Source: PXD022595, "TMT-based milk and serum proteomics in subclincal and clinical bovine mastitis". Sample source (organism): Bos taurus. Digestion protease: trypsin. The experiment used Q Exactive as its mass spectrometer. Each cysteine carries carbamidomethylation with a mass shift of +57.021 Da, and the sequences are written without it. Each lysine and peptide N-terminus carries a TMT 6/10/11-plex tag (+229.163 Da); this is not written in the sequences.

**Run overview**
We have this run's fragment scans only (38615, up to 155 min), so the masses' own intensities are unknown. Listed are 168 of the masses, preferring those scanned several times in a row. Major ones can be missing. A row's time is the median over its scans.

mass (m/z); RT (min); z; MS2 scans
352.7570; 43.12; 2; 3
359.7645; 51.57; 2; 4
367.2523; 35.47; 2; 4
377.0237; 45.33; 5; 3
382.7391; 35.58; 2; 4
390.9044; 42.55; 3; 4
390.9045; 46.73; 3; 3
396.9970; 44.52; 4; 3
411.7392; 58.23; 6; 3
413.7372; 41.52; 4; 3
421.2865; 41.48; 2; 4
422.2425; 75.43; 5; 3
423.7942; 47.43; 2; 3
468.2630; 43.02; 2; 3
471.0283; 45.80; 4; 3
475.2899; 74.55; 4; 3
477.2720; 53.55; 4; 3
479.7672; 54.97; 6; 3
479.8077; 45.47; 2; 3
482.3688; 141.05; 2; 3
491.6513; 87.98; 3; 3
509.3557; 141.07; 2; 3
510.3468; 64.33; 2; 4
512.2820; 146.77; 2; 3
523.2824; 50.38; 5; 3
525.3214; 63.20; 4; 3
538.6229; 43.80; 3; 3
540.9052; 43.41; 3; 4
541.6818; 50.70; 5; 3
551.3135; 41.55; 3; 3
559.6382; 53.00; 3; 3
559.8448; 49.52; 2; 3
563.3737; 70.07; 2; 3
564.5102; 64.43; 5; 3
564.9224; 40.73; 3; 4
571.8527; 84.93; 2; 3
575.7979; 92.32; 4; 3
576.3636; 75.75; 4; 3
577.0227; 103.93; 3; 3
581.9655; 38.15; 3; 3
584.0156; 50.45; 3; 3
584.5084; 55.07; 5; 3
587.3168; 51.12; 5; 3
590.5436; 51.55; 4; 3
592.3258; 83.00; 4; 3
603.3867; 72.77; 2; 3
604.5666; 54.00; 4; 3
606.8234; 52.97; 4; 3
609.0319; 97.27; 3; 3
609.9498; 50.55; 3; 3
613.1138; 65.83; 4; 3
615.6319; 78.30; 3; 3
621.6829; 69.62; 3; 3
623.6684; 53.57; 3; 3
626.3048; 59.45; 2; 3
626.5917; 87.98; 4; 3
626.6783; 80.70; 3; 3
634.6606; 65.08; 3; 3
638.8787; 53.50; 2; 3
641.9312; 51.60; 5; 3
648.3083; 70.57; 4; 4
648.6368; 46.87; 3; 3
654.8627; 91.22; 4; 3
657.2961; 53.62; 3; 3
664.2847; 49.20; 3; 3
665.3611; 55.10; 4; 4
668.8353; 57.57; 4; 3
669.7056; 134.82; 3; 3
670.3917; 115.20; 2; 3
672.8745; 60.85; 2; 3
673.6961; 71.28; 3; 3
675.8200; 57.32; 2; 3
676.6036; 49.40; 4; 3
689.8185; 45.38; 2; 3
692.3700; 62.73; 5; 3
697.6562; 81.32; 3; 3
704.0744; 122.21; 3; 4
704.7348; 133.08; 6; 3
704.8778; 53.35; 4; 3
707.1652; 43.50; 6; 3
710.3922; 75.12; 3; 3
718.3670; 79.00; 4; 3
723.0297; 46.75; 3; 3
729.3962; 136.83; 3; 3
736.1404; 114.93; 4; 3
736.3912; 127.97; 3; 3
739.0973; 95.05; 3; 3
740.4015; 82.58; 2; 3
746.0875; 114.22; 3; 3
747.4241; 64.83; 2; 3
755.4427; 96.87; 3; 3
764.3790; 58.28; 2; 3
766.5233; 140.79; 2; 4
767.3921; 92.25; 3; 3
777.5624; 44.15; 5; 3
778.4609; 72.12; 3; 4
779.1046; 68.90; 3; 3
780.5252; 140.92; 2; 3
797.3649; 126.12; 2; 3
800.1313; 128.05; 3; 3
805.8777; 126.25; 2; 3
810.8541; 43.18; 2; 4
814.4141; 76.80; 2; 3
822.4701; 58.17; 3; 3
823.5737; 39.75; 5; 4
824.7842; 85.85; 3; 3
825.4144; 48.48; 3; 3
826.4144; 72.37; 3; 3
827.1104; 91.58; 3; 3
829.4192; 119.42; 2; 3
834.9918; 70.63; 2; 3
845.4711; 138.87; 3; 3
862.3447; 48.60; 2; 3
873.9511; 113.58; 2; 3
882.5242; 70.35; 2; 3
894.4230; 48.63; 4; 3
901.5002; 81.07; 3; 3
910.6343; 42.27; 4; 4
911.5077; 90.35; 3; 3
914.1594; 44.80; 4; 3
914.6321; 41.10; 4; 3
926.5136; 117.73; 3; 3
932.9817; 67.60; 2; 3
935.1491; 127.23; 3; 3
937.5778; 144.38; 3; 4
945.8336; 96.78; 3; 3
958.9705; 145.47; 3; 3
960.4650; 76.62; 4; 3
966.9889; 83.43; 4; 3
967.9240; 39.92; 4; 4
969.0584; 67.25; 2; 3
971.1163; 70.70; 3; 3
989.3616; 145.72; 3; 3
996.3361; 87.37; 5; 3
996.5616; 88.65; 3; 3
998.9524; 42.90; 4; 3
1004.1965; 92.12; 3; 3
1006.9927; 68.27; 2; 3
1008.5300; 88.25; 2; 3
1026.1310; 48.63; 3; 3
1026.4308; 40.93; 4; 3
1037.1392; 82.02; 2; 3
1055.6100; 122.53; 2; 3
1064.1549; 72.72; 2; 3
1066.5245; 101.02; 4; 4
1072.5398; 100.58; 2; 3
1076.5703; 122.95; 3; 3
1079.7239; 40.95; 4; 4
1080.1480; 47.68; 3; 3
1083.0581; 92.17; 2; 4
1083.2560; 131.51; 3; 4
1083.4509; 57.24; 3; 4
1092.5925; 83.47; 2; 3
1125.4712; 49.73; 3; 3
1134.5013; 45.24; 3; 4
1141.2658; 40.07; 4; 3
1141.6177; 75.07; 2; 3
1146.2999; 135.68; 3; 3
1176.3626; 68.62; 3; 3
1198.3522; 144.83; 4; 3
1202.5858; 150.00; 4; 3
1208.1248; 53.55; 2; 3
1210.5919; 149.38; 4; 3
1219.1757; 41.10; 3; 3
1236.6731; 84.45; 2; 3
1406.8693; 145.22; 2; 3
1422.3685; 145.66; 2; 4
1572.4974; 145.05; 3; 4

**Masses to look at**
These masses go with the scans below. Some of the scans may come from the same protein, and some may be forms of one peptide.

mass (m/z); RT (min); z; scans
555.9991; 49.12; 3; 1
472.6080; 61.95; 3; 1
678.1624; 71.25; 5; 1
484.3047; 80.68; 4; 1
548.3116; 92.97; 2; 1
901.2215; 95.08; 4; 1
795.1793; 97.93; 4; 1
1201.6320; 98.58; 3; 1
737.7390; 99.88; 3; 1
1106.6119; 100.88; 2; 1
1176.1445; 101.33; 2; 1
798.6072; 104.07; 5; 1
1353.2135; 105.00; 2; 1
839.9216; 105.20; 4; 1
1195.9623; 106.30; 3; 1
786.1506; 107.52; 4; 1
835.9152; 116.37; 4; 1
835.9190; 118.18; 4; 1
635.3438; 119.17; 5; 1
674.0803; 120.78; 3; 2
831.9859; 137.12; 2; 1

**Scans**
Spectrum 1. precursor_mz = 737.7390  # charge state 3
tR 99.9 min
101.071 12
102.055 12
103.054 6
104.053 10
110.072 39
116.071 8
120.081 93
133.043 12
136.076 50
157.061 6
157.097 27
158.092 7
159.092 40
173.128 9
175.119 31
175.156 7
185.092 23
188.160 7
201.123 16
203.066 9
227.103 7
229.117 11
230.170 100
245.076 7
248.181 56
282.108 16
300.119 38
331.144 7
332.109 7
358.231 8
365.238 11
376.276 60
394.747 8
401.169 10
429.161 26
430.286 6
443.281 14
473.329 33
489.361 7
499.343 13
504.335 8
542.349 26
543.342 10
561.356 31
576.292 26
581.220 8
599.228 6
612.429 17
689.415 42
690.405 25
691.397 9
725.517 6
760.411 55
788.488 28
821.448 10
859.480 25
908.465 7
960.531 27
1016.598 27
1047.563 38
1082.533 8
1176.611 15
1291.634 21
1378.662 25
Assignment: NVVFVIDISSSMEGQK
Probability correct: 99%
Source protein: Inter-alpha-trypsin inhibitor heavy chain H1 (ITIH1, Q0VCM5)
Fragment ions:
* 101.07 = Imm-Q
* 102.06 = Imm-E
* 104.05 = Imm-M
* 120.08 = Imm-F
* 230.17 = intact tag
* 376.28 = y(1)
* 443.28 = b(2)
* 504.34 = y(2)
* 542.35 = b(3)
* 543.34 = y(3)-18
* 561.36 = y(3)
* 689.42 = b(4)
* 690.41 = y(4)
* 788.49 = b(5)
* 821.45 = y(5)
* 908.47 = y(6)
* 1016.60 = b(7)
* 1082.53 = y(8)

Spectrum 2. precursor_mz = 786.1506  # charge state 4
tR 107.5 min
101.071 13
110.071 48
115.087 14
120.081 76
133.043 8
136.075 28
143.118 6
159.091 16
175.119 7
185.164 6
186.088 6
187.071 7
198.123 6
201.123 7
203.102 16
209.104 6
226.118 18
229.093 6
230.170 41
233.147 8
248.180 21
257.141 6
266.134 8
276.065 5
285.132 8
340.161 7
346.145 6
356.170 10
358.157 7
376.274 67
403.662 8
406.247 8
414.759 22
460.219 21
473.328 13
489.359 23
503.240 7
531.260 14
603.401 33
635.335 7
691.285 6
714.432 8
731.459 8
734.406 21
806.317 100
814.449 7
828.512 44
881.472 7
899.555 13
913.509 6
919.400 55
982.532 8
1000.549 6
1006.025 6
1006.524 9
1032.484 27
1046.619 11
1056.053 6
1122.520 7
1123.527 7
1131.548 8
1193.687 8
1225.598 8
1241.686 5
Assignment: DDACDLLVANNYFAHFFAPQNLK
Probability correct: 99%
Source protein: Inter-alpha-trypsin inhibitor heavy chain H1 (ITIH1, Q0VCM5)
Fragment ions:
* 101.07 = Imm-Q
* 110.07 = Imm-H
* 120.08 = Imm-F
* 133.04 = Imm-C(cam)
* 136.08 = Imm-Y
* 186.09 = AN internal
* 187.07 = DA internal
* 198.12 = PQ-28 internal
* 209.10 = AH internal
* 226.12 = PQ internal
* 229.09 = NN internal
* 230.17 = intact tag
* 257.14 = HF-28 internal
* 276.07 = CD internal
* 285.13 = HF internal
* 340.16 = PQN internal
* 356.17 = FAH internal
* 376.27 = y(1)
* 406.25 = y(5)-17^2
* 414.76 = y(5)^2
* 460.22 = b(2)
* 489.36 = y(2)
* 503.24 = FAHF internal
* 531.26 = b(3)
* 603.40 = y(3)
* 691.29 = b(4)
* 714.43 = y(4)-17
* 731.46 = y(4)
* 806.32 = b(5)
* 828.51 = y(5)
* 899.56 = y(6)
* 919.40 = b(6)
* 1006.03 = y(15)^2
* 1006.52 = y(15)^2 13C
* 1032.48 = b(7)
* 1046.62 = y(7)
* 1131.55 = b(8)
* 1193.69 = y(8)

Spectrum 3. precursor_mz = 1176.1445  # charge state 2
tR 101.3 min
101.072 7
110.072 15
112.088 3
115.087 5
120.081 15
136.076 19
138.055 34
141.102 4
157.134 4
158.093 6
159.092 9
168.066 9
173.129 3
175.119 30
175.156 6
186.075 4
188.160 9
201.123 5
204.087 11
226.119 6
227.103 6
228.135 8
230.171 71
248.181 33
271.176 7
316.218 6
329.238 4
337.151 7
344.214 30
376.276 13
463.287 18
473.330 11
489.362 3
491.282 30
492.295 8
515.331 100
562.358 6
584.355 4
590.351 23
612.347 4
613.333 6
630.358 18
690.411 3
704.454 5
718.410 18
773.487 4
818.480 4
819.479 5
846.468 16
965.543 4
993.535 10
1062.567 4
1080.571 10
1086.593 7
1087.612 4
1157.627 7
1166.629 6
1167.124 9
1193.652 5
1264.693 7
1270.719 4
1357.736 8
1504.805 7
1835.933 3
Assignment: NFVQQFSLAGATNLN[+0.9840]GGLLR via the M+1 peak
Probability correct: 90%
Source protein: Inter-alpha-trypsin inhibitor heavy chain H1 (ITIH1, Q0VCM5)
Fragment ions:
* 101.07 = Imm-Q
* 112.09 = Imm-R-17
* 120.08 = Imm-F
* 158.09 = y(1)-17
* 173.13 = SL-28 internal
* 175.12 = y(1)
* 201.12 = SL internal
* 228.14 = VQ internal
* 230.17 = intact tag
* 271.18 = y(2)-17
* 316.22 = a(1)
* 344.21 = b(1)
* 463.29 = a(2)
* 491.28 = b(2)
* 515.33 = y(5)
* 562.36 = a(3)
* 590.35 = b(3)
* 613.33 = y(6)-17
* 630.36 = y(6)
* 690.41 = a(4)
* 718.41 = b(4)
* 846.47 = b(5)
* 965.54 = a(6)
* 993.54 = b(6)
* 1062.57 = b(7)-18
* 1080.57 = b(7)
* 1086.59 = y(11)
* 1157.63 = y(12)
* 1166.63 = precursor-18^2
* 1167.12 = precursor-17^2
* 1193.65 = b(8)
* 1264.69 = b(9)
* 1270.72 = y(13)
* 1357.74 = y(14)
* 1504.81 = y(15)

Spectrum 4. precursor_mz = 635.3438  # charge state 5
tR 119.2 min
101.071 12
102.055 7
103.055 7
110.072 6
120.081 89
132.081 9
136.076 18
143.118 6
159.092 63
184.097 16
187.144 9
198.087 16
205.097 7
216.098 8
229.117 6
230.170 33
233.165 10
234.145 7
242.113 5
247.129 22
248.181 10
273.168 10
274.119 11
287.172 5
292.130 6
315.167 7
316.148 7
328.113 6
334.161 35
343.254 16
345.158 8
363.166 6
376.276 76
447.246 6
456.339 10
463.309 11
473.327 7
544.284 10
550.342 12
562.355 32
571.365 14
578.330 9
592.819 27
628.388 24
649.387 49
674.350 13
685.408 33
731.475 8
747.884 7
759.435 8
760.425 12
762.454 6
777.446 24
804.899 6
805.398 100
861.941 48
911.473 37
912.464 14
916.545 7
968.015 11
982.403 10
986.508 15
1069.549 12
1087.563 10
Assignment: ILGDMRPGDYFDLVLFGSAVQSWK
Probability correct: 98%
Source protein: Inter-alpha-trypsin inhibitor heavy chain H1 (ITIH1, Q0VCM5)
Fragment ions:
* 101.07 = Imm-Q
* 120.08 = Imm-F
* 136.08 = Imm-Y
* 159.09 = Imm-W
* 198.09 = QS-18 internal
* 205.10 = FG internal
* 216.10 = QS internal
* 229.12 = DL internal
* 230.17 = intact tag
* 273.17 = y(2)-17^2
* 274.12 = SW internal
* 292.13 = FGS internal
* 315.17 = VQS internal
* 343.25 = b(1)
* 363.17 = FGSA internal
* 376.28 = y(1)
* 456.34 = b(2)
* 562.36 = y(2)
* 592.82 = b(9)^2
* 628.39 = b(4)
* 649.39 = y(3)
* 674.35 = b(10)^2
* 747.88 = b(11)^2
* 759.44 = y(4)-18
* 760.43 = y(4)-17
* 777.45 = y(4)
* 805.40 = b(12)^2
* 861.94 = b(13)^2
* 911.47 = b(14)^2
* 968.02 = b(15)^2

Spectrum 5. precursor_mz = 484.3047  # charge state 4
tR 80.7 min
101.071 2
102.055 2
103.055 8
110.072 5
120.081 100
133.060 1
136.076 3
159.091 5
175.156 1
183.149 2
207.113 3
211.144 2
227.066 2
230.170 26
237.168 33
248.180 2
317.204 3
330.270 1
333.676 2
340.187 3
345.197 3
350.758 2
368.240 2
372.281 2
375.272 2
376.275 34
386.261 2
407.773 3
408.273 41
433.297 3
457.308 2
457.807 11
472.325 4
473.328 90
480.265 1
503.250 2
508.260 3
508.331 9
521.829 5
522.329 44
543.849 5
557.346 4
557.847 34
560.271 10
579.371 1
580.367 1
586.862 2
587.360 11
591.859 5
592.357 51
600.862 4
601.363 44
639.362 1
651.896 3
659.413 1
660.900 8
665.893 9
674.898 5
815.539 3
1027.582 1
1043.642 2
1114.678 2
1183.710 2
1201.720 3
Assignment: KLDVEASFLPK
Probability correct: 99%
Source protein: Inter-alpha-trypsin inhibitor heavy chain H1 (ITIH1, Q0VCM5)
Fragment ions:
* 102.06 = Imm-E
* 120.08 = Imm-F
* 183.15 = LP-28 internal
* 211.14 = LP internal
* 230.17 = intact tag
* 237.17 = y(2)^2
* 350.76 = b(2)^2
* 376.28 = y(1)
* 408.27 = b(3)^2
* 457.81 = b(4)^2
* 473.33 = y(2)
* 522.33 = b(5)^2
* 557.85 = b(6)^2
* 592.36 = b(7)-18^2
* 601.36 = b(7)^2
* 665.89 = b(8)-18^2
* 674.90 = b(8)^2
* 815.54 = b(3)
* 1043.64 = b(5)
* 1114.68 = b(6)
* 1183.71 = b(7)-18
* 1201.72 = b(7)

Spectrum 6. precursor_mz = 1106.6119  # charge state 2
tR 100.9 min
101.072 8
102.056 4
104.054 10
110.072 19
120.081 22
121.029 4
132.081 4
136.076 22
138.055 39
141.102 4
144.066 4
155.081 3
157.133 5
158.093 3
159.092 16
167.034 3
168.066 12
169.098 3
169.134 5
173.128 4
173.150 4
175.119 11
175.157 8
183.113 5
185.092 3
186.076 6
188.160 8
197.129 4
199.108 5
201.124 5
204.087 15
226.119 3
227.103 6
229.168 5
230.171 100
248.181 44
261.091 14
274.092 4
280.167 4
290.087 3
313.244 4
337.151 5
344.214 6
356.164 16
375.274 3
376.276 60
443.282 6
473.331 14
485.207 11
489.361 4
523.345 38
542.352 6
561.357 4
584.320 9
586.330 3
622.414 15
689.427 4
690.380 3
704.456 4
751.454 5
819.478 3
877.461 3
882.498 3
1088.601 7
Assignment: not identified

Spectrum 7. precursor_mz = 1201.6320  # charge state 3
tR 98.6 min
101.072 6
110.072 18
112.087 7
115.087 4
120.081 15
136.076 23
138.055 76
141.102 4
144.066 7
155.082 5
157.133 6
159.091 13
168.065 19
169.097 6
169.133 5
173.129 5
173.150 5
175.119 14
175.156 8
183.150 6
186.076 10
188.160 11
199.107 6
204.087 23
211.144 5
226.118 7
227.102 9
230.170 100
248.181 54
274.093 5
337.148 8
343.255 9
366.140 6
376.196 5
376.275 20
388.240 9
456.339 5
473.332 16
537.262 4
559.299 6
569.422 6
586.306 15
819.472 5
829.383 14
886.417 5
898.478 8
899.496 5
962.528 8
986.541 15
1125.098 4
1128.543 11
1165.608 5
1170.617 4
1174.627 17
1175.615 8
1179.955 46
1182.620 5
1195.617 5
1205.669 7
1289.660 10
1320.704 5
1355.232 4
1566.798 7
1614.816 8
Assignment: GM[+15.9949]TDQDGLEPIIDKPLDDYLPLEMVGPR via the M+1 peak
Probability correct: 85%
Source protein: Inter-alpha-trypsin inhibitor heavy chain H1 (ITIH1, Q0VCM5)
Fragment ions:
* 101.07 = Imm-Q
* 112.09 = Imm-R-17
* 136.08 = Imm-Y
* 175.12 = y(1)
* 230.17 = intact tag
* 559.30 = y(5)
* 586.31 = b(4)-64
* 829.38 = b(6)-64
* 898.48 = y(8)
* 986.54 = y(15)^2
* 1174.63 = y(10)
* 1179.96 = precursor-64^3
* 1195.62 = precursor-17^3
* 1205.67 = y(19)^2
* 1289.66 = y(11)
* 1355.23 = y(22)^2
* 1614.82 = y(14)

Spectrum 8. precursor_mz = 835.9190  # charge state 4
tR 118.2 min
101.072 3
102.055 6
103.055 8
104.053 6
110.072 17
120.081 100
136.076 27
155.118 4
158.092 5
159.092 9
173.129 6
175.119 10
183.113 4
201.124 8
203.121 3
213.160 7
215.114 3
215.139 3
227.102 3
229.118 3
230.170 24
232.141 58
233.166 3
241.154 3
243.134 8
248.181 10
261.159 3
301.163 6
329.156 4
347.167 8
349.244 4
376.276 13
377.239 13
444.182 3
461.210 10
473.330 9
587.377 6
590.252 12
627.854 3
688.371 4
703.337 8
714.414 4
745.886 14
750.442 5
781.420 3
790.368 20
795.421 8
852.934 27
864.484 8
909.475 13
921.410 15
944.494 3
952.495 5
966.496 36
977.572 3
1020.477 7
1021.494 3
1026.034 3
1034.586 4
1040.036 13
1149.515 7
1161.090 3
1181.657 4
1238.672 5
Assignment: FPLYNLGFGHDVDLNFLEVMSLENN[+0.9840]GR
Probability correct: 99%
Source protein: Inter-alpha-trypsin inhibitor heavy chain H1 (ITIH1, Q0VCM5)
Fragment ions:
* 102.06 = Imm-E
* 104.05 = Imm-M
* 110.07 = Imm-H
* 120.08 = Imm-F
* 136.08 = Imm-Y
* 158.09 = y(1)-17
* 173.13 = SL-28 internal
* 175.12 = y(1)
* 183.11 = SL-18 internal
* 201.12 = SL internal
* 215.11 = y(2)-17
* 215.14 = LE-28 internal
* 229.12 = DL internal
* 230.17 = intact tag
* 232.14 = y(2)
* 233.17 = FL-28 internal
* 243.13 = LE internal
* 261.16 = FL internal
* 329.16 = y(3)-18
* 347.17 = y(3)
* 349.24 = a(1)
* 377.24 = b(1)
* 444.18 = y(4)-17
* 461.21 = y(4)
* 587.38 = b(3)
* 590.25 = y(5)
* 688.37 = b(10)^2
* 703.34 = y(6)
* 745.89 = b(11)^2
* 750.44 = b(4)
* 790.37 = y(7)
* 795.42 = b(12)^2
* 852.93 = b(13)^2
* 864.48 = b(5)
* 909.48 = b(14)^2
* 921.41 = y(8)
* 966.50 = b(15)^2
* 977.57 = b(6)
* 1020.48 = y(9)
* 1034.59 = b(7)
* 1040.04 = b(16)^2
* 1149.52 = y(10)
* 1161.09 = b(18)^2
* 1181.66 = b(8)
* 1238.67 = b(9)

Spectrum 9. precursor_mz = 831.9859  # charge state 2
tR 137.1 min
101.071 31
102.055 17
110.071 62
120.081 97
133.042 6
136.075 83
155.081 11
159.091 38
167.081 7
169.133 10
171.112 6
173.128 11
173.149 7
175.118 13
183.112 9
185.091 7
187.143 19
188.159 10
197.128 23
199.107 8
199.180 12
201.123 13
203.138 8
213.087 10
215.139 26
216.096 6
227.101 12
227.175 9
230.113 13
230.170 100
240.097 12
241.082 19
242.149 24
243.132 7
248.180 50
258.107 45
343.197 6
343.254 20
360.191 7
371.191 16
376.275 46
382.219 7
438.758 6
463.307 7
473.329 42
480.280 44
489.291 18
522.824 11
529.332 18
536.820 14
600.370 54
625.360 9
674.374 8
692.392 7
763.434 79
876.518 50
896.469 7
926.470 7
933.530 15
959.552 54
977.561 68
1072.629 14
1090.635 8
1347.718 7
Assignment: LWAYLTIQELLA
Probability correct: 99%
Source protein: Inter-alpha-trypsin inhibitor heavy chain H1 (ITIH1, Q0VCM5)
Fragment ions:
* 101.07 = Imm-Q
* 102.06 = Imm-E
* 136.08 = Imm-Y
* 159.09 = Imm-W
* 203.14 = y(2)
* 230.17 = intact tag
* 343.20 = TIQ internal
* 343.25 = b(1)
* 371.19 = IQE internal
* 529.33 = b(2)
* 600.37 = b(3)
* 763.43 = b(4)
* 876.52 = b(5)
* 959.55 = b(6)-18
* 977.56 = b(6)
* 1072.63 = b(7)-18
* 1090.64 = b(7)

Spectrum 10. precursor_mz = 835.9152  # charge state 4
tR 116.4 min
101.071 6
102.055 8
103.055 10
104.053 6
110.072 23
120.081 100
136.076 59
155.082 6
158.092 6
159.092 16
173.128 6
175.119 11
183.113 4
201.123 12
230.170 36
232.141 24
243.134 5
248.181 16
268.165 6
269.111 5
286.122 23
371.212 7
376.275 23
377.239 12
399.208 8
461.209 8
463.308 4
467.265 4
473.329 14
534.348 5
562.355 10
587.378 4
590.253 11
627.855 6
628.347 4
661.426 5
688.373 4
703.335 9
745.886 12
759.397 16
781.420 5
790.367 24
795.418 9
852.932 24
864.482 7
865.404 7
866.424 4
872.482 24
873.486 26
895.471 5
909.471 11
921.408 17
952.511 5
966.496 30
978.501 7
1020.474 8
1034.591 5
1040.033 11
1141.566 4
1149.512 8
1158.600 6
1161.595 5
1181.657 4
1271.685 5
The same precursor as scan 8, but 2 min earlier. The peaks in common include that scan's y(2), y(4), y(5), y(6), y(7), y(8), y(9) and y(10).
Assignment: FPLYNLGFGHDVDLNFLEVMSLENN[+0.9840]GR
Probability correct: 95%
Source protein: Inter-alpha-trypsin inhibitor heavy chain H1 (ITIH1, Q0VCM5)
Fragment ions:
* 102.06 = Imm-E
* 104.05 = Imm-M
* 110.07 = Imm-H
* 120.08 = Imm-F
* 136.08 = Imm-Y
* 158.09 = y(1)-17
* 173.13 = SL-28 internal
* 175.12 = y(1)
* 183.11 = SL-18 internal
* 201.12 = SL internal
* 230.17 = intact tag
* 232.14 = y(2)
* 243.13 = LE internal
* 377.24 = b(1)
* 461.21 = y(4)
* 587.38 = b(3)
* 590.25 = y(5)
* 688.37 = b(10)^2
* 703.34 = y(6)
* 745.89 = b(11)^2
* 790.37 = y(7)
* 795.42 = b(12)^2
* 852.93 = b(13)^2
* 864.48 = b(5)
* 909.47 = b(14)^2
* 921.41 = y(8)
* 966.50 = b(15)^2
* 1020.47 = y(9)
* 1034.59 = b(7)
* 1040.03 = b(16)^2
* 1149.51 = y(10)
* 1181.66 = b(8)

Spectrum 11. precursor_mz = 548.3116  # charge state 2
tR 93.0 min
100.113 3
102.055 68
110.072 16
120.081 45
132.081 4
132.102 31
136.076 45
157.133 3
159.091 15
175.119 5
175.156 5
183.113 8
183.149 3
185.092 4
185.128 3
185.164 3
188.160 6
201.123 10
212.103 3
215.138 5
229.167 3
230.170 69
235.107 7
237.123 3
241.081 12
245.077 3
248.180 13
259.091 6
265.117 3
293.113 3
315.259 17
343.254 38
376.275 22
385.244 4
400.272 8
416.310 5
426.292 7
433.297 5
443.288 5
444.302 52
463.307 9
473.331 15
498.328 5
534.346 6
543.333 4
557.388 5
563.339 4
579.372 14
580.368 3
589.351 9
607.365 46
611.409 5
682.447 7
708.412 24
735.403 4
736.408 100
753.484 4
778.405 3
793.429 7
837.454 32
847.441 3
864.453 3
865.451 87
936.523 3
Assignment: LTYEEVL
Probability correct: 98%
Source protein: Inter-alpha-trypsin inhibitor heavy chain H1 (ITIH1, Q0VCM5)
Fragment ions:
* 102.06 = Imm-E
* 132.10 = y(1)
* 136.08 = Imm-Y
* 230.17 = intact tag
* 237.12 = TY-28 internal
* 241.08 = EE-18 internal
* 259.09 = EE internal
* 265.12 = TY internal
* 293.11 = YE internal
* 315.26 = a(1)
* 343.25 = b(1)
* 416.31 = a(2)
* 426.29 = b(2)-18
* 444.30 = b(2)
* 579.37 = a(3)
* 589.35 = b(3)-18
* 607.37 = b(3)
* 708.41 = a(4)
* 736.41 = b(4)
* 837.45 = a(5)
* 847.44 = b(5)-18
* 865.45 = b(5)

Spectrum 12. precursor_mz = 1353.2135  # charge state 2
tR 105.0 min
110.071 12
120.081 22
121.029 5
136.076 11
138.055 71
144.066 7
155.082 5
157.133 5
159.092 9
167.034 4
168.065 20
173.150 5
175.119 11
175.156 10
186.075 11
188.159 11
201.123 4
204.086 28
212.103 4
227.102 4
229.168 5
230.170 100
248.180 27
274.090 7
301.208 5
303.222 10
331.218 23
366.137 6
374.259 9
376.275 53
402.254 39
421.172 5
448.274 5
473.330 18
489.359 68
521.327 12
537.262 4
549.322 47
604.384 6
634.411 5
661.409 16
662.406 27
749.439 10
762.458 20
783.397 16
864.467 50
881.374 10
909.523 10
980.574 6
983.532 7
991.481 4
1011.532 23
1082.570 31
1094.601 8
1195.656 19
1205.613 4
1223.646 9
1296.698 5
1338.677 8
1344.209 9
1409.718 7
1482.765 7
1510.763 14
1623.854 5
Assignment: TAFISDFAITADENAFTGDIK
Probability correct: 99%
Source protein: Inter-alpha-trypsin inhibitor heavy chain H1 (ITIH1, Q0VCM5)
Fragment ions:
* 120.08 = Imm-F
* 201.12 = IS internal
* 230.17 = intact tag
* 303.22 = a(1)
* 331.22 = b(1)
* 374.26 = a(2)
* 376.28 = y(1)
* 402.25 = b(2)
* 421.17 = SDFA internal
* 489.36 = y(2)
* 521.33 = a(3)
* 549.32 = b(3)
* 604.38 = y(3)
* 634.41 = a(4)
* 661.41 = y(4)
* 662.41 = b(4)
* 749.44 = b(5)
* 762.46 = y(5)
* 864.47 = b(6)
* 909.52 = y(6)
* 983.53 = a(7)
* 1011.53 = b(7)
* 1082.57 = b(8)
* 1094.60 = y(8)
* 1195.66 = b(9)
* 1223.65 = y(9)
* 1296.70 = b(10)
* 1338.68 = y(10)
* 1344.21 = precursor-18^2
* 1409.72 = y(11)
* 1482.77 = b(12)
* 1510.76 = y(12)
* 1623.85 = y(13)

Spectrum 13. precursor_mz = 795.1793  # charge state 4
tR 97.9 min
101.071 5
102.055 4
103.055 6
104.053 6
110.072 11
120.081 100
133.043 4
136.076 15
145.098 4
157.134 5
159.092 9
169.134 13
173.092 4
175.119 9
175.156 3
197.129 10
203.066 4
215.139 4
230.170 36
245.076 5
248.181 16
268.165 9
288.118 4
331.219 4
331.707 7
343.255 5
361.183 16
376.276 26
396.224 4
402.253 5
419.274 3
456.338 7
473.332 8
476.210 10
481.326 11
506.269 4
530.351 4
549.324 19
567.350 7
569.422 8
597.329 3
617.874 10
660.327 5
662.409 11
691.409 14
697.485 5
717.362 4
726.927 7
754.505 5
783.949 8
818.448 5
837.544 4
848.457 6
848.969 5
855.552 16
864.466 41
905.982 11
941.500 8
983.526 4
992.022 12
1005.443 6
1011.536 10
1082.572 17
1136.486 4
Against scan 12, the neutral mass is about 472.28 Da heavier. Recurring here: that scan's b(1), b(2), b(3), b(4), b(6), b(7), b(8) and y(1).
Assignment: TAFISDFAITADENAFTGDIKDK
Probability correct: 99%
Source protein: Inter-alpha-trypsin inhibitor heavy chain H1 (ITIH1, Q0VCM5)
Fragment ions:
* 102.06 = Imm-E
* 120.08 = Imm-F
* 145.10 = TA-28 internal
* 173.09 = TA internal
* 197.13 = IT-18 internal
* 203.07 = SD internal
* 215.14 = IT internal
* 230.17 = intact tag
* 245.08 = DE internal
* 288.12 = TAD internal
* 331.22 = b(1)
* 376.28 = y(1)
* 402.25 = b(2)
* 481.33 = y(4)^2
* 549.32 = b(3)
* 567.35 = y(6)^2
* 617.87 = y(7)^2
* 662.41 = b(4)
* 691.41 = y(8)^2
* 726.93 = y(9)^2
* 783.95 = y(10)^2
* 864.47 = b(6)
* 905.98 = y(12)^2
* 941.50 = y(13)^2
* 992.02 = y(14)^2
* 1011.54 = b(7)
* 1082.57 = b(8)

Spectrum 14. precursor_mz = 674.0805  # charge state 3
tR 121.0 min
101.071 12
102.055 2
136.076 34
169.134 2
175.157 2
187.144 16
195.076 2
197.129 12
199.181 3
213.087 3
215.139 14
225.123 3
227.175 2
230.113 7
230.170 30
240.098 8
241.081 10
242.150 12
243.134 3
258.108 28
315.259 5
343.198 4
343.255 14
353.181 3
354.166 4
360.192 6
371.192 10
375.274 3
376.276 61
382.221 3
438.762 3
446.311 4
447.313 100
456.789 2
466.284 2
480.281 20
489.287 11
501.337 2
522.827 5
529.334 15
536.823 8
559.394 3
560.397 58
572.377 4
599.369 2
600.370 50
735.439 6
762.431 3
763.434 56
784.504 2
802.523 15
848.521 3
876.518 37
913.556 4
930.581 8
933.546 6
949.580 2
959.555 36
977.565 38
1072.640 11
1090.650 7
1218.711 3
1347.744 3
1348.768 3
Relative to scan 9, this peptide measures about 357.26 Da heavier. The peaks in common include that scan's b(1), b(2), b(3), b(4), b(5), b(6) and b(7). Moved by the same mass: that scan's y(2) to 560.40 (y(3) here).
Assignment: LWAYLTIQELLAK
Probability correct: 99%
Source protein: Inter-alpha-trypsin inhibitor heavy chain H1 (ITIH1, Q0VCM5)
Fragment ions:
* 101.07 = Imm-Q
* 102.06 = Imm-E
* 136.08 = Imm-Y
* 187.14 = LT-28 internal
* 197.13 = LT-18 internal
* 199.18 = LL-28 internal
* 215.14 = LT internal
* 225.12 = EL-18 internal
* 227.18 = LL internal
* 230.11 = QE-28 internal
* 230.17 = intact tag
* 240.10 = QE-18 internal
* 242.15 = IQ internal
* 243.13 = EL internal
* 258.11 = QE internal
* 315.26 = a(1)
* 343.20 = TIQ internal
* 343.26 = b(1)
* 353.18 = IQE-18 internal
* 371.19 = IQE internal
* 376.28 = y(1)
* 447.31 = y(2)
* 456.79 = y(6)-18^2
* 501.34 = a(2)
* 529.33 = b(2)
* 560.40 = y(3)
* 572.38 = a(3)
* 600.37 = b(3)
* 735.44 = a(4)
* 763.43 = b(4)
* 802.52 = y(5)
* 848.52 = a(5)
* 876.52 = b(5)
* 913.56 = y(6)-17
* 930.58 = y(6)
* 959.56 = b(6)-18
* 977.57 = b(6)
* 1072.64 = b(7)-18
* 1090.65 = b(7)
* 1218.71 = b(8)
* 1347.74 = b(9)

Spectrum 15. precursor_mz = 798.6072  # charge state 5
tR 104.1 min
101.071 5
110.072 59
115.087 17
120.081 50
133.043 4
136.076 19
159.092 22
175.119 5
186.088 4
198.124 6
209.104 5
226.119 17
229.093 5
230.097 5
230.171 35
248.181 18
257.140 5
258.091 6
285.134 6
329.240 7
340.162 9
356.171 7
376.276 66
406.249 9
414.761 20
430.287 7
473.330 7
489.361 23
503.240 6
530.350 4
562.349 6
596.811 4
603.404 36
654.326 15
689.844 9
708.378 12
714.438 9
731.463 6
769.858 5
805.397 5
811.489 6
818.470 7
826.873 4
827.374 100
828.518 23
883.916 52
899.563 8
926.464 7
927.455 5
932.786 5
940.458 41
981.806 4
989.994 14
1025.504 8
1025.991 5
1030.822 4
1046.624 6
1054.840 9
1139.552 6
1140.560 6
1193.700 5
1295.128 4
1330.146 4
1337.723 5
Compared with scan 2, the neutral mass is about 847.43 Da heavier. Shared peaks include scan 2's y(2), y(3), y(4), y(5), y(5)^2, y(6), y(7) and y(8).
Assignment: VTYDVNRDDACDLLVANNYFAHFFAPQNLK
Probability correct: 99%
Source protein: Inter-alpha-trypsin inhibitor heavy chain H1 (ITIH1, Q0VCM5)
Fragment ions:
* 101.07 = Imm-Q
* 110.07 = Imm-H
* 120.08 = Imm-F
* 133.04 = Imm-C(cam)
* 136.08 = Imm-Y
* 186.09 = AN internal
* 198.12 = PQ-28 internal
* 209.10 = AH internal
* 226.12 = PQ internal
* 229.09 = NN internal
* 230.17 = intact tag
* 257.14 = HF-28 internal
* 285.13 = HF internal
* 329.24 = b(1)
* 340.16 = PQN internal
* 356.17 = FAH internal
* 376.28 = y(1)
* 406.25 = y(5)-17^2
* 414.76 = y(5)^2
* 430.29 = b(2)
* 489.36 = y(2)
* 503.24 = FAHF internal
* 596.81 = b(8)^2
* 603.40 = y(3)
* 654.33 = b(9)^2
* 689.84 = b(10)^2
* 708.38 = b(4)
* 714.44 = y(4)-17
* 731.46 = y(4)
* 769.86 = b(11)^2
* 811.49 = y(5)-17
* 827.37 = b(12)^2
* 828.52 = y(5)
* 883.92 = b(13)^2
* 899.56 = y(6)
* 932.79 = b(22)^3
* 940.46 = b(14)^2
* 981.81 = b(23)^3
* 989.99 = b(15)^2
* 1025.50 = b(16)^2
* 1030.82 = b(24)^3
* 1046.62 = y(7)
* 1139.55 = b(18)^2
* 1193.70 = y(8)
* 1330.15 = b(21)^2

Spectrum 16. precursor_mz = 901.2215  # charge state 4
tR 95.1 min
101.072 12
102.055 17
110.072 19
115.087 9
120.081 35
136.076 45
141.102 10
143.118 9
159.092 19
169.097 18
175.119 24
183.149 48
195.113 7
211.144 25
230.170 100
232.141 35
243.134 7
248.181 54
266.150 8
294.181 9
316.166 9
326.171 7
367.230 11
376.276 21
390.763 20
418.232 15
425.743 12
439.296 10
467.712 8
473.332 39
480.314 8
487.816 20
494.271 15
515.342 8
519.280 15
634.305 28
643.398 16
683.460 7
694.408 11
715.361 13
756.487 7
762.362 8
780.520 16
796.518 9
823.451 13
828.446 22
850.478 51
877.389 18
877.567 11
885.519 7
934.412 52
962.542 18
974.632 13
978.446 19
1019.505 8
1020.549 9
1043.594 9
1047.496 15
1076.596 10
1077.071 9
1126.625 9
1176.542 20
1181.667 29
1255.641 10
Assignment: GMTDQDGLEPIIDKPLDDYLPLEM[+15.9949]VGPR
Probability correct: 90%
Source protein: Inter-alpha-trypsin inhibitor heavy chain H1 (ITIH1, Q0VCM5)
Fragment ions:
* 101.07 = Imm-Q
* 102.06 = Imm-E
* 136.08 = Imm-Y
* 175.12 = y(1)
* 230.17 = intact tag
* 418.23 = b(2)
* 519.28 = b(3)
* 634.31 = b(4)
* 762.36 = b(5)
* 850.48 = y(8)-64
* 877.39 = b(6)
* 934.41 = b(7)
* 1019.51 = a(8)
* 1047.50 = b(8)
* 1126.63 = y(10)-64
* 1176.54 = b(9)
Likely also present: WSPDLPVCAPITCPPPPIPK (3+, m/z 900.83): y(1) 376.28, y(4) 683.46, b(4) 715.36, y(5) 780.52, b(5) 828.45, y(6) 877.57

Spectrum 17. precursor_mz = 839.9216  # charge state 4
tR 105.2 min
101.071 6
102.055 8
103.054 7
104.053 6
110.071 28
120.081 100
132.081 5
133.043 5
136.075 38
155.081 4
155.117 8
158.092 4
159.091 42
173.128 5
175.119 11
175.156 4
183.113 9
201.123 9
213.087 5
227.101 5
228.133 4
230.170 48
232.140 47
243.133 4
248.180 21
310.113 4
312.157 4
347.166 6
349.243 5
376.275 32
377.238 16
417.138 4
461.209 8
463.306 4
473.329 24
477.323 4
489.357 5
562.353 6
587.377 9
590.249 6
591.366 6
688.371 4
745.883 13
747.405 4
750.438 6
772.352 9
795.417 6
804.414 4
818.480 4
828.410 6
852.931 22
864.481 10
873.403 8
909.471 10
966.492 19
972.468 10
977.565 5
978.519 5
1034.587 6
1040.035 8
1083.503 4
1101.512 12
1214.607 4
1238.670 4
Compared with scan 8, this peptide measures about 16.01 Da heavier. The peaks in common include that scan's b(14)^2, b(15)^2, b(16)^2, y(1), y(2), y(3), y(4) and y(5).
Assignment: FPLYNLGFGHDVDLNFLEVM[+15.9949]SLENN[+0.9840]GR
Probability correct: 99%
Source protein: Inter-alpha-trypsin inhibitor heavy chain H1 (ITIH1, Q0VCM5)
Fragment ions:
* 102.06 = Imm-E
* 104.05 = Imm-M
* 110.07 = Imm-H
* 120.08 = Imm-F
* 136.08 = Imm-Y
* 158.09 = y(1)-17
* 173.13 = SL-28 internal
* 175.12 = y(1)
* 183.11 = SL-18 internal
* 201.12 = SL internal
* 228.13 = NL internal
* 230.17 = intact tag
* 232.14 = y(2)
* 243.13 = LE internal
* 310.11 = GHD internal
* 347.17 = y(3)
* 349.24 = a(1)
* 377.24 = b(1)
* 461.21 = y(4)
* 587.38 = b(3)
* 590.25 = y(5)
* 688.37 = b(10)^2
* 745.88 = b(11)^2
* 750.44 = b(4)
* 772.35 = y(7)-18
* 795.42 = b(12)^2
* 852.93 = b(13)^2
* 864.48 = b(5)
* 873.40 = y(8)-64
* 909.47 = b(14)^2
* 966.49 = b(15)^2
* 972.47 = y(9)-64
* 977.57 = b(6)
* 1034.59 = b(7)
* 1040.04 = b(16)^2
* 1101.51 = y(10)-64
* 1238.67 = b(9)

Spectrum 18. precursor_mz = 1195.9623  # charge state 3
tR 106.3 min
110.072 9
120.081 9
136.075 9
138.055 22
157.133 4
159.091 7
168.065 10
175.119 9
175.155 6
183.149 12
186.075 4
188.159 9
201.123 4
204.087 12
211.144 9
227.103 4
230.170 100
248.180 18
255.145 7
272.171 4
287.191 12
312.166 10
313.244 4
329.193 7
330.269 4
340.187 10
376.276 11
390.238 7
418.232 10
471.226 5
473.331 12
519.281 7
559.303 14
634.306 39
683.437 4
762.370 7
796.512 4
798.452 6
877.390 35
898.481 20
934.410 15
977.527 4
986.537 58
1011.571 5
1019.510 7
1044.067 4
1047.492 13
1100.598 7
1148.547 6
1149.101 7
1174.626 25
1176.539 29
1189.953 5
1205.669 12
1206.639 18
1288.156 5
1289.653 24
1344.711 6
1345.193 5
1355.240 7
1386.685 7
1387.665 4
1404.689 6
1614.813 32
Against scan 16, this peptide measures about 15.99 Da lighter. Recurring here: scan 16's b(3), b(4), b(5), b(6), b(7), b(8), b(9) and y(1).
Assignment: GMTDQDGLEPIIDKPLDDYLPLEMVGPR
Probability correct: 99%
Source protein: Inter-alpha-trypsin inhibitor heavy chain H1 (ITIH1, Q0VCM5)
Fragment ions:
* 136.08 = Imm-Y
* 175.12 = y(1)
* 183.15 = PI-28 internal
* 211.14 = PI internal
* 227.10 = EP internal
* 230.17 = intact tag
* 255.15 = y(2)-17
* 272.17 = y(2)
* 287.19 = b(1)
* 312.17 = y(3)-17
* 329.19 = y(3)
* 340.19 = LEP internal
* 390.24 = a(2)
* 418.23 = b(2)
* 471.23 = PLEM internal
* 519.28 = b(3)
* 559.30 = y(5)
* 634.31 = b(4)
* 762.37 = b(5)
* 796.51 = PIIDK internal
* 877.39 = b(6)
* 898.48 = y(8)
* 934.41 = b(7)
* 977.53 = b(14)-18^2
* 986.54 = b(14)^2
* 1011.57 = y(9)
* 1019.51 = a(8)
* 1044.07 = y(16)^2
* 1047.49 = b(8)
* 1100.60 = y(17)^2
* 1148.55 = a(9)
* 1149.10 = b(17)^2
* 1174.63 = y(10)
* 1176.54 = b(9)
* 1189.95 = precursor-18^3
* 1205.67 = y(19)^2
* 1206.64 = b(18)^2
* 1288.16 = b(19)^2
* 1289.65 = y(11)
* 1344.71 = b(20)^2
* 1355.24 = y(22)^2
* 1386.69 = b(11)
* 1387.67 = y(12)-17
* 1404.69 = y(12)
* 1614.81 = b(13)

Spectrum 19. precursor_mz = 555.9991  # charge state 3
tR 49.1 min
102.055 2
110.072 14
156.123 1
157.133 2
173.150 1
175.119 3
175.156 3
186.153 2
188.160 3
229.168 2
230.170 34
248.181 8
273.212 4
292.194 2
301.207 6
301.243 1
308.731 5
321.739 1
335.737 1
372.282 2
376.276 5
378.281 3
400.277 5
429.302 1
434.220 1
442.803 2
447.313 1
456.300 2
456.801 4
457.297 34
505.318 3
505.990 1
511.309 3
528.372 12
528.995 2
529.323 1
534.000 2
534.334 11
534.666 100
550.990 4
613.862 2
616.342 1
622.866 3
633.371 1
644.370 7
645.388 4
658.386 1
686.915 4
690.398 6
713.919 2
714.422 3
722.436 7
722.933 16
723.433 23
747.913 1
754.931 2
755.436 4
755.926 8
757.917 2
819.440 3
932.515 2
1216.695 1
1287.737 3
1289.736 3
Assignment: M[+15.9949]KLEGQEK
Probability correct: 90%
Source protein: Inter-alpha-trypsin inhibitor heavy chain H1 (ITIH1, Q0VCM5)
Fragment ions:
* 102.06 = Imm-E
* 230.17 = intact tag
* 376.28 = y(1)
* 505.32 = y(2)
* 534.67 = precursor-64^3
* 616.34 = y(3)-17
* 633.37 = y(3)
* 645.39 = y(7)^2
* 690.40 = y(4)
* 819.44 = y(5)
* 932.52 = y(6)

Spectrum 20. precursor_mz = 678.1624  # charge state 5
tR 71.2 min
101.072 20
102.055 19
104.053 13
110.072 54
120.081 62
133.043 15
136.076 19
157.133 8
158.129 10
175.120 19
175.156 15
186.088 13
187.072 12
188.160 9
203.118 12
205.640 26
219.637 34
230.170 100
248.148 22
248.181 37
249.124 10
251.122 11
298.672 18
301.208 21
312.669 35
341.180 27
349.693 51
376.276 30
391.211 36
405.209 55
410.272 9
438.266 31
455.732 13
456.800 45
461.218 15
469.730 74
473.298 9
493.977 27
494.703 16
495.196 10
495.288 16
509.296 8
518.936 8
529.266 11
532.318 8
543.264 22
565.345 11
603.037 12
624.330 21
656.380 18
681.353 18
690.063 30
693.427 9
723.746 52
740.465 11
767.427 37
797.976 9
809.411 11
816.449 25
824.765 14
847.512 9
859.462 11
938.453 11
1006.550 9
Assignment: AHGEGQEFMTTCLVDKEEMKK via the M+2 peak
Probability correct: 99%
Source protein: Inter-alpha-trypsin inhibitor heavy chain H1 (ITIH1, Q0VCM5)
Fragment ions:
* 101.07 = Imm-Q
* 102.06 = Imm-E
* 104.05 = Imm-M
* 110.07 = Imm-H
* 120.08 = Imm-F
* 133.04 = Imm-C(cam)
* 186.09 = GQ internal
* 187.07 = GE internal
* 219.64 = b(2)^2
* 230.17 = intact tag
* 248.15 = b(3)^2
* 301.21 = b(1)
* 312.67 = b(4)^2
* 341.18 = b(5)^2
* 376.28 = y(1)
* 405.21 = b(6)^2
* 410.27 = a(2)
* 438.27 = b(2)
* 461.22 = b(7)-17^2
* 469.73 = b(7)^2
* 493.98 = y(6)^3
* 495.29 = b(3)
* 532.32 = y(7)^3
* 543.26 = b(8)^2
* 565.35 = y(8)^3
* 603.04 = y(9)^3
* 624.33 = b(4)
* 656.38 = y(10)^3
* 681.35 = b(5)
* 690.06 = y(11)^3
* 723.75 = y(12)^3
* 740.47 = y(6)^2
* 767.43 = y(13)^3
* 797.98 = y(7)^2
* 809.41 = b(6)
* 816.45 = y(14)^3
* 847.51 = y(8)^2
* 859.46 = y(15)^3
* 938.45 = b(7)

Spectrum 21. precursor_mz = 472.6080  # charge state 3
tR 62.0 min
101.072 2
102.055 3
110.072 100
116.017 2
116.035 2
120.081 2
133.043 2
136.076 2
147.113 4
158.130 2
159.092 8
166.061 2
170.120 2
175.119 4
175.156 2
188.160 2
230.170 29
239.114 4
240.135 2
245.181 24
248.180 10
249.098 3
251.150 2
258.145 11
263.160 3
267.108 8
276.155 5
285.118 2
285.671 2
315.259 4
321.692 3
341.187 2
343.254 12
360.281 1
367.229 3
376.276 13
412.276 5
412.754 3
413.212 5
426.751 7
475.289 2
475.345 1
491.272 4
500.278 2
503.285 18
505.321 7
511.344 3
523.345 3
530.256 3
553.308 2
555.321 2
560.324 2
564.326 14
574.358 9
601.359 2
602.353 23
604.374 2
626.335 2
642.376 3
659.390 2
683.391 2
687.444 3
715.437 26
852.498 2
Assignment: no confident match

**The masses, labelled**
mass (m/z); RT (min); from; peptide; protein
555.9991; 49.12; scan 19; M[+15.9949]KLEGQEK; ITIH1
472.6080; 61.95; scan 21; unknown; -
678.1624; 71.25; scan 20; AHGEGQEFMTTCLVDKEEMKK via the M+2 peak; ITIH1
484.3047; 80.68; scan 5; KLDVEASFLPK; ITIH1
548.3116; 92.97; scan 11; LTYEEVL; ITIH1
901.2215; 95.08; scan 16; GMTDQDGLEPIIDKPLDDYLPLEM[+15.9949]VGPR; ITIH1
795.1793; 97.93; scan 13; TAFISDFAITADENAFTGDIKDK; ITIH1
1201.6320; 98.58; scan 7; GM[+15.9949]TDQDGLEPIIDKPLDDYLPLEMVGPR via the M+1 peak; ITIH1
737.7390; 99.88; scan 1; NVVFVIDISSSMEGQK; ITIH1
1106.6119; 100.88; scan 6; unknown; -
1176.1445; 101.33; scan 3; NFVQQFSLAGATNLN[+0.9840]GGLLR via the M+1 peak; ITIH1
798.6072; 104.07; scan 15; VTYDVNRDDACDLLVANNYFAHFFAPQNLK; ITIH1
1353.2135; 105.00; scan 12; TAFISDFAITADENAFTGDIK; ITIH1
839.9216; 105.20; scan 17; FPLYNLGFGHDVDLNFLEVM[+15.9949]SLENN[+0.9840]GR; ITIH1
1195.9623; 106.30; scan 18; GMTDQDGLEPIIDKPLDDYLPLEMVGPR; ITIH1
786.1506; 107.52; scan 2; DDACDLLVANNYFAHFFAPQNLK; ITIH1
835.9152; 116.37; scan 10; FPLYNLGFGHDVDLNFLEVMSLENN[+0.9840]GR; ITIH1
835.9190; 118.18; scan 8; FPLYNLGFGHDVDLNFLEVMSLENN[+0.9840]GR; ITIH1
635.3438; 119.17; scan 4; ILGDMRPGDYFDLVLFGSAVQSWK; ITIH1
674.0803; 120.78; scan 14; LWAYLTIQELLAK; ITIH1
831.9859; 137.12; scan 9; LWAYLTIQELLA; ITIH1

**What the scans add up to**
- Scans 1, 2, 3, 4, 5, 7, 8, 9, 10, 11, 12, 13, 14, 15, 16, 17, 18, 19 and 20: 15 peptides of Inter-alpha-trypsin inhibitor heavy chain H1 (ITIH1, Q0VCM5). These scans cover residues 89-111, 157-163, 199-209, 253-282, 287-302, 313-336, 352-371, 423-449, 524-544, 560-572, 574-581 and 608-635 of its 906 residues.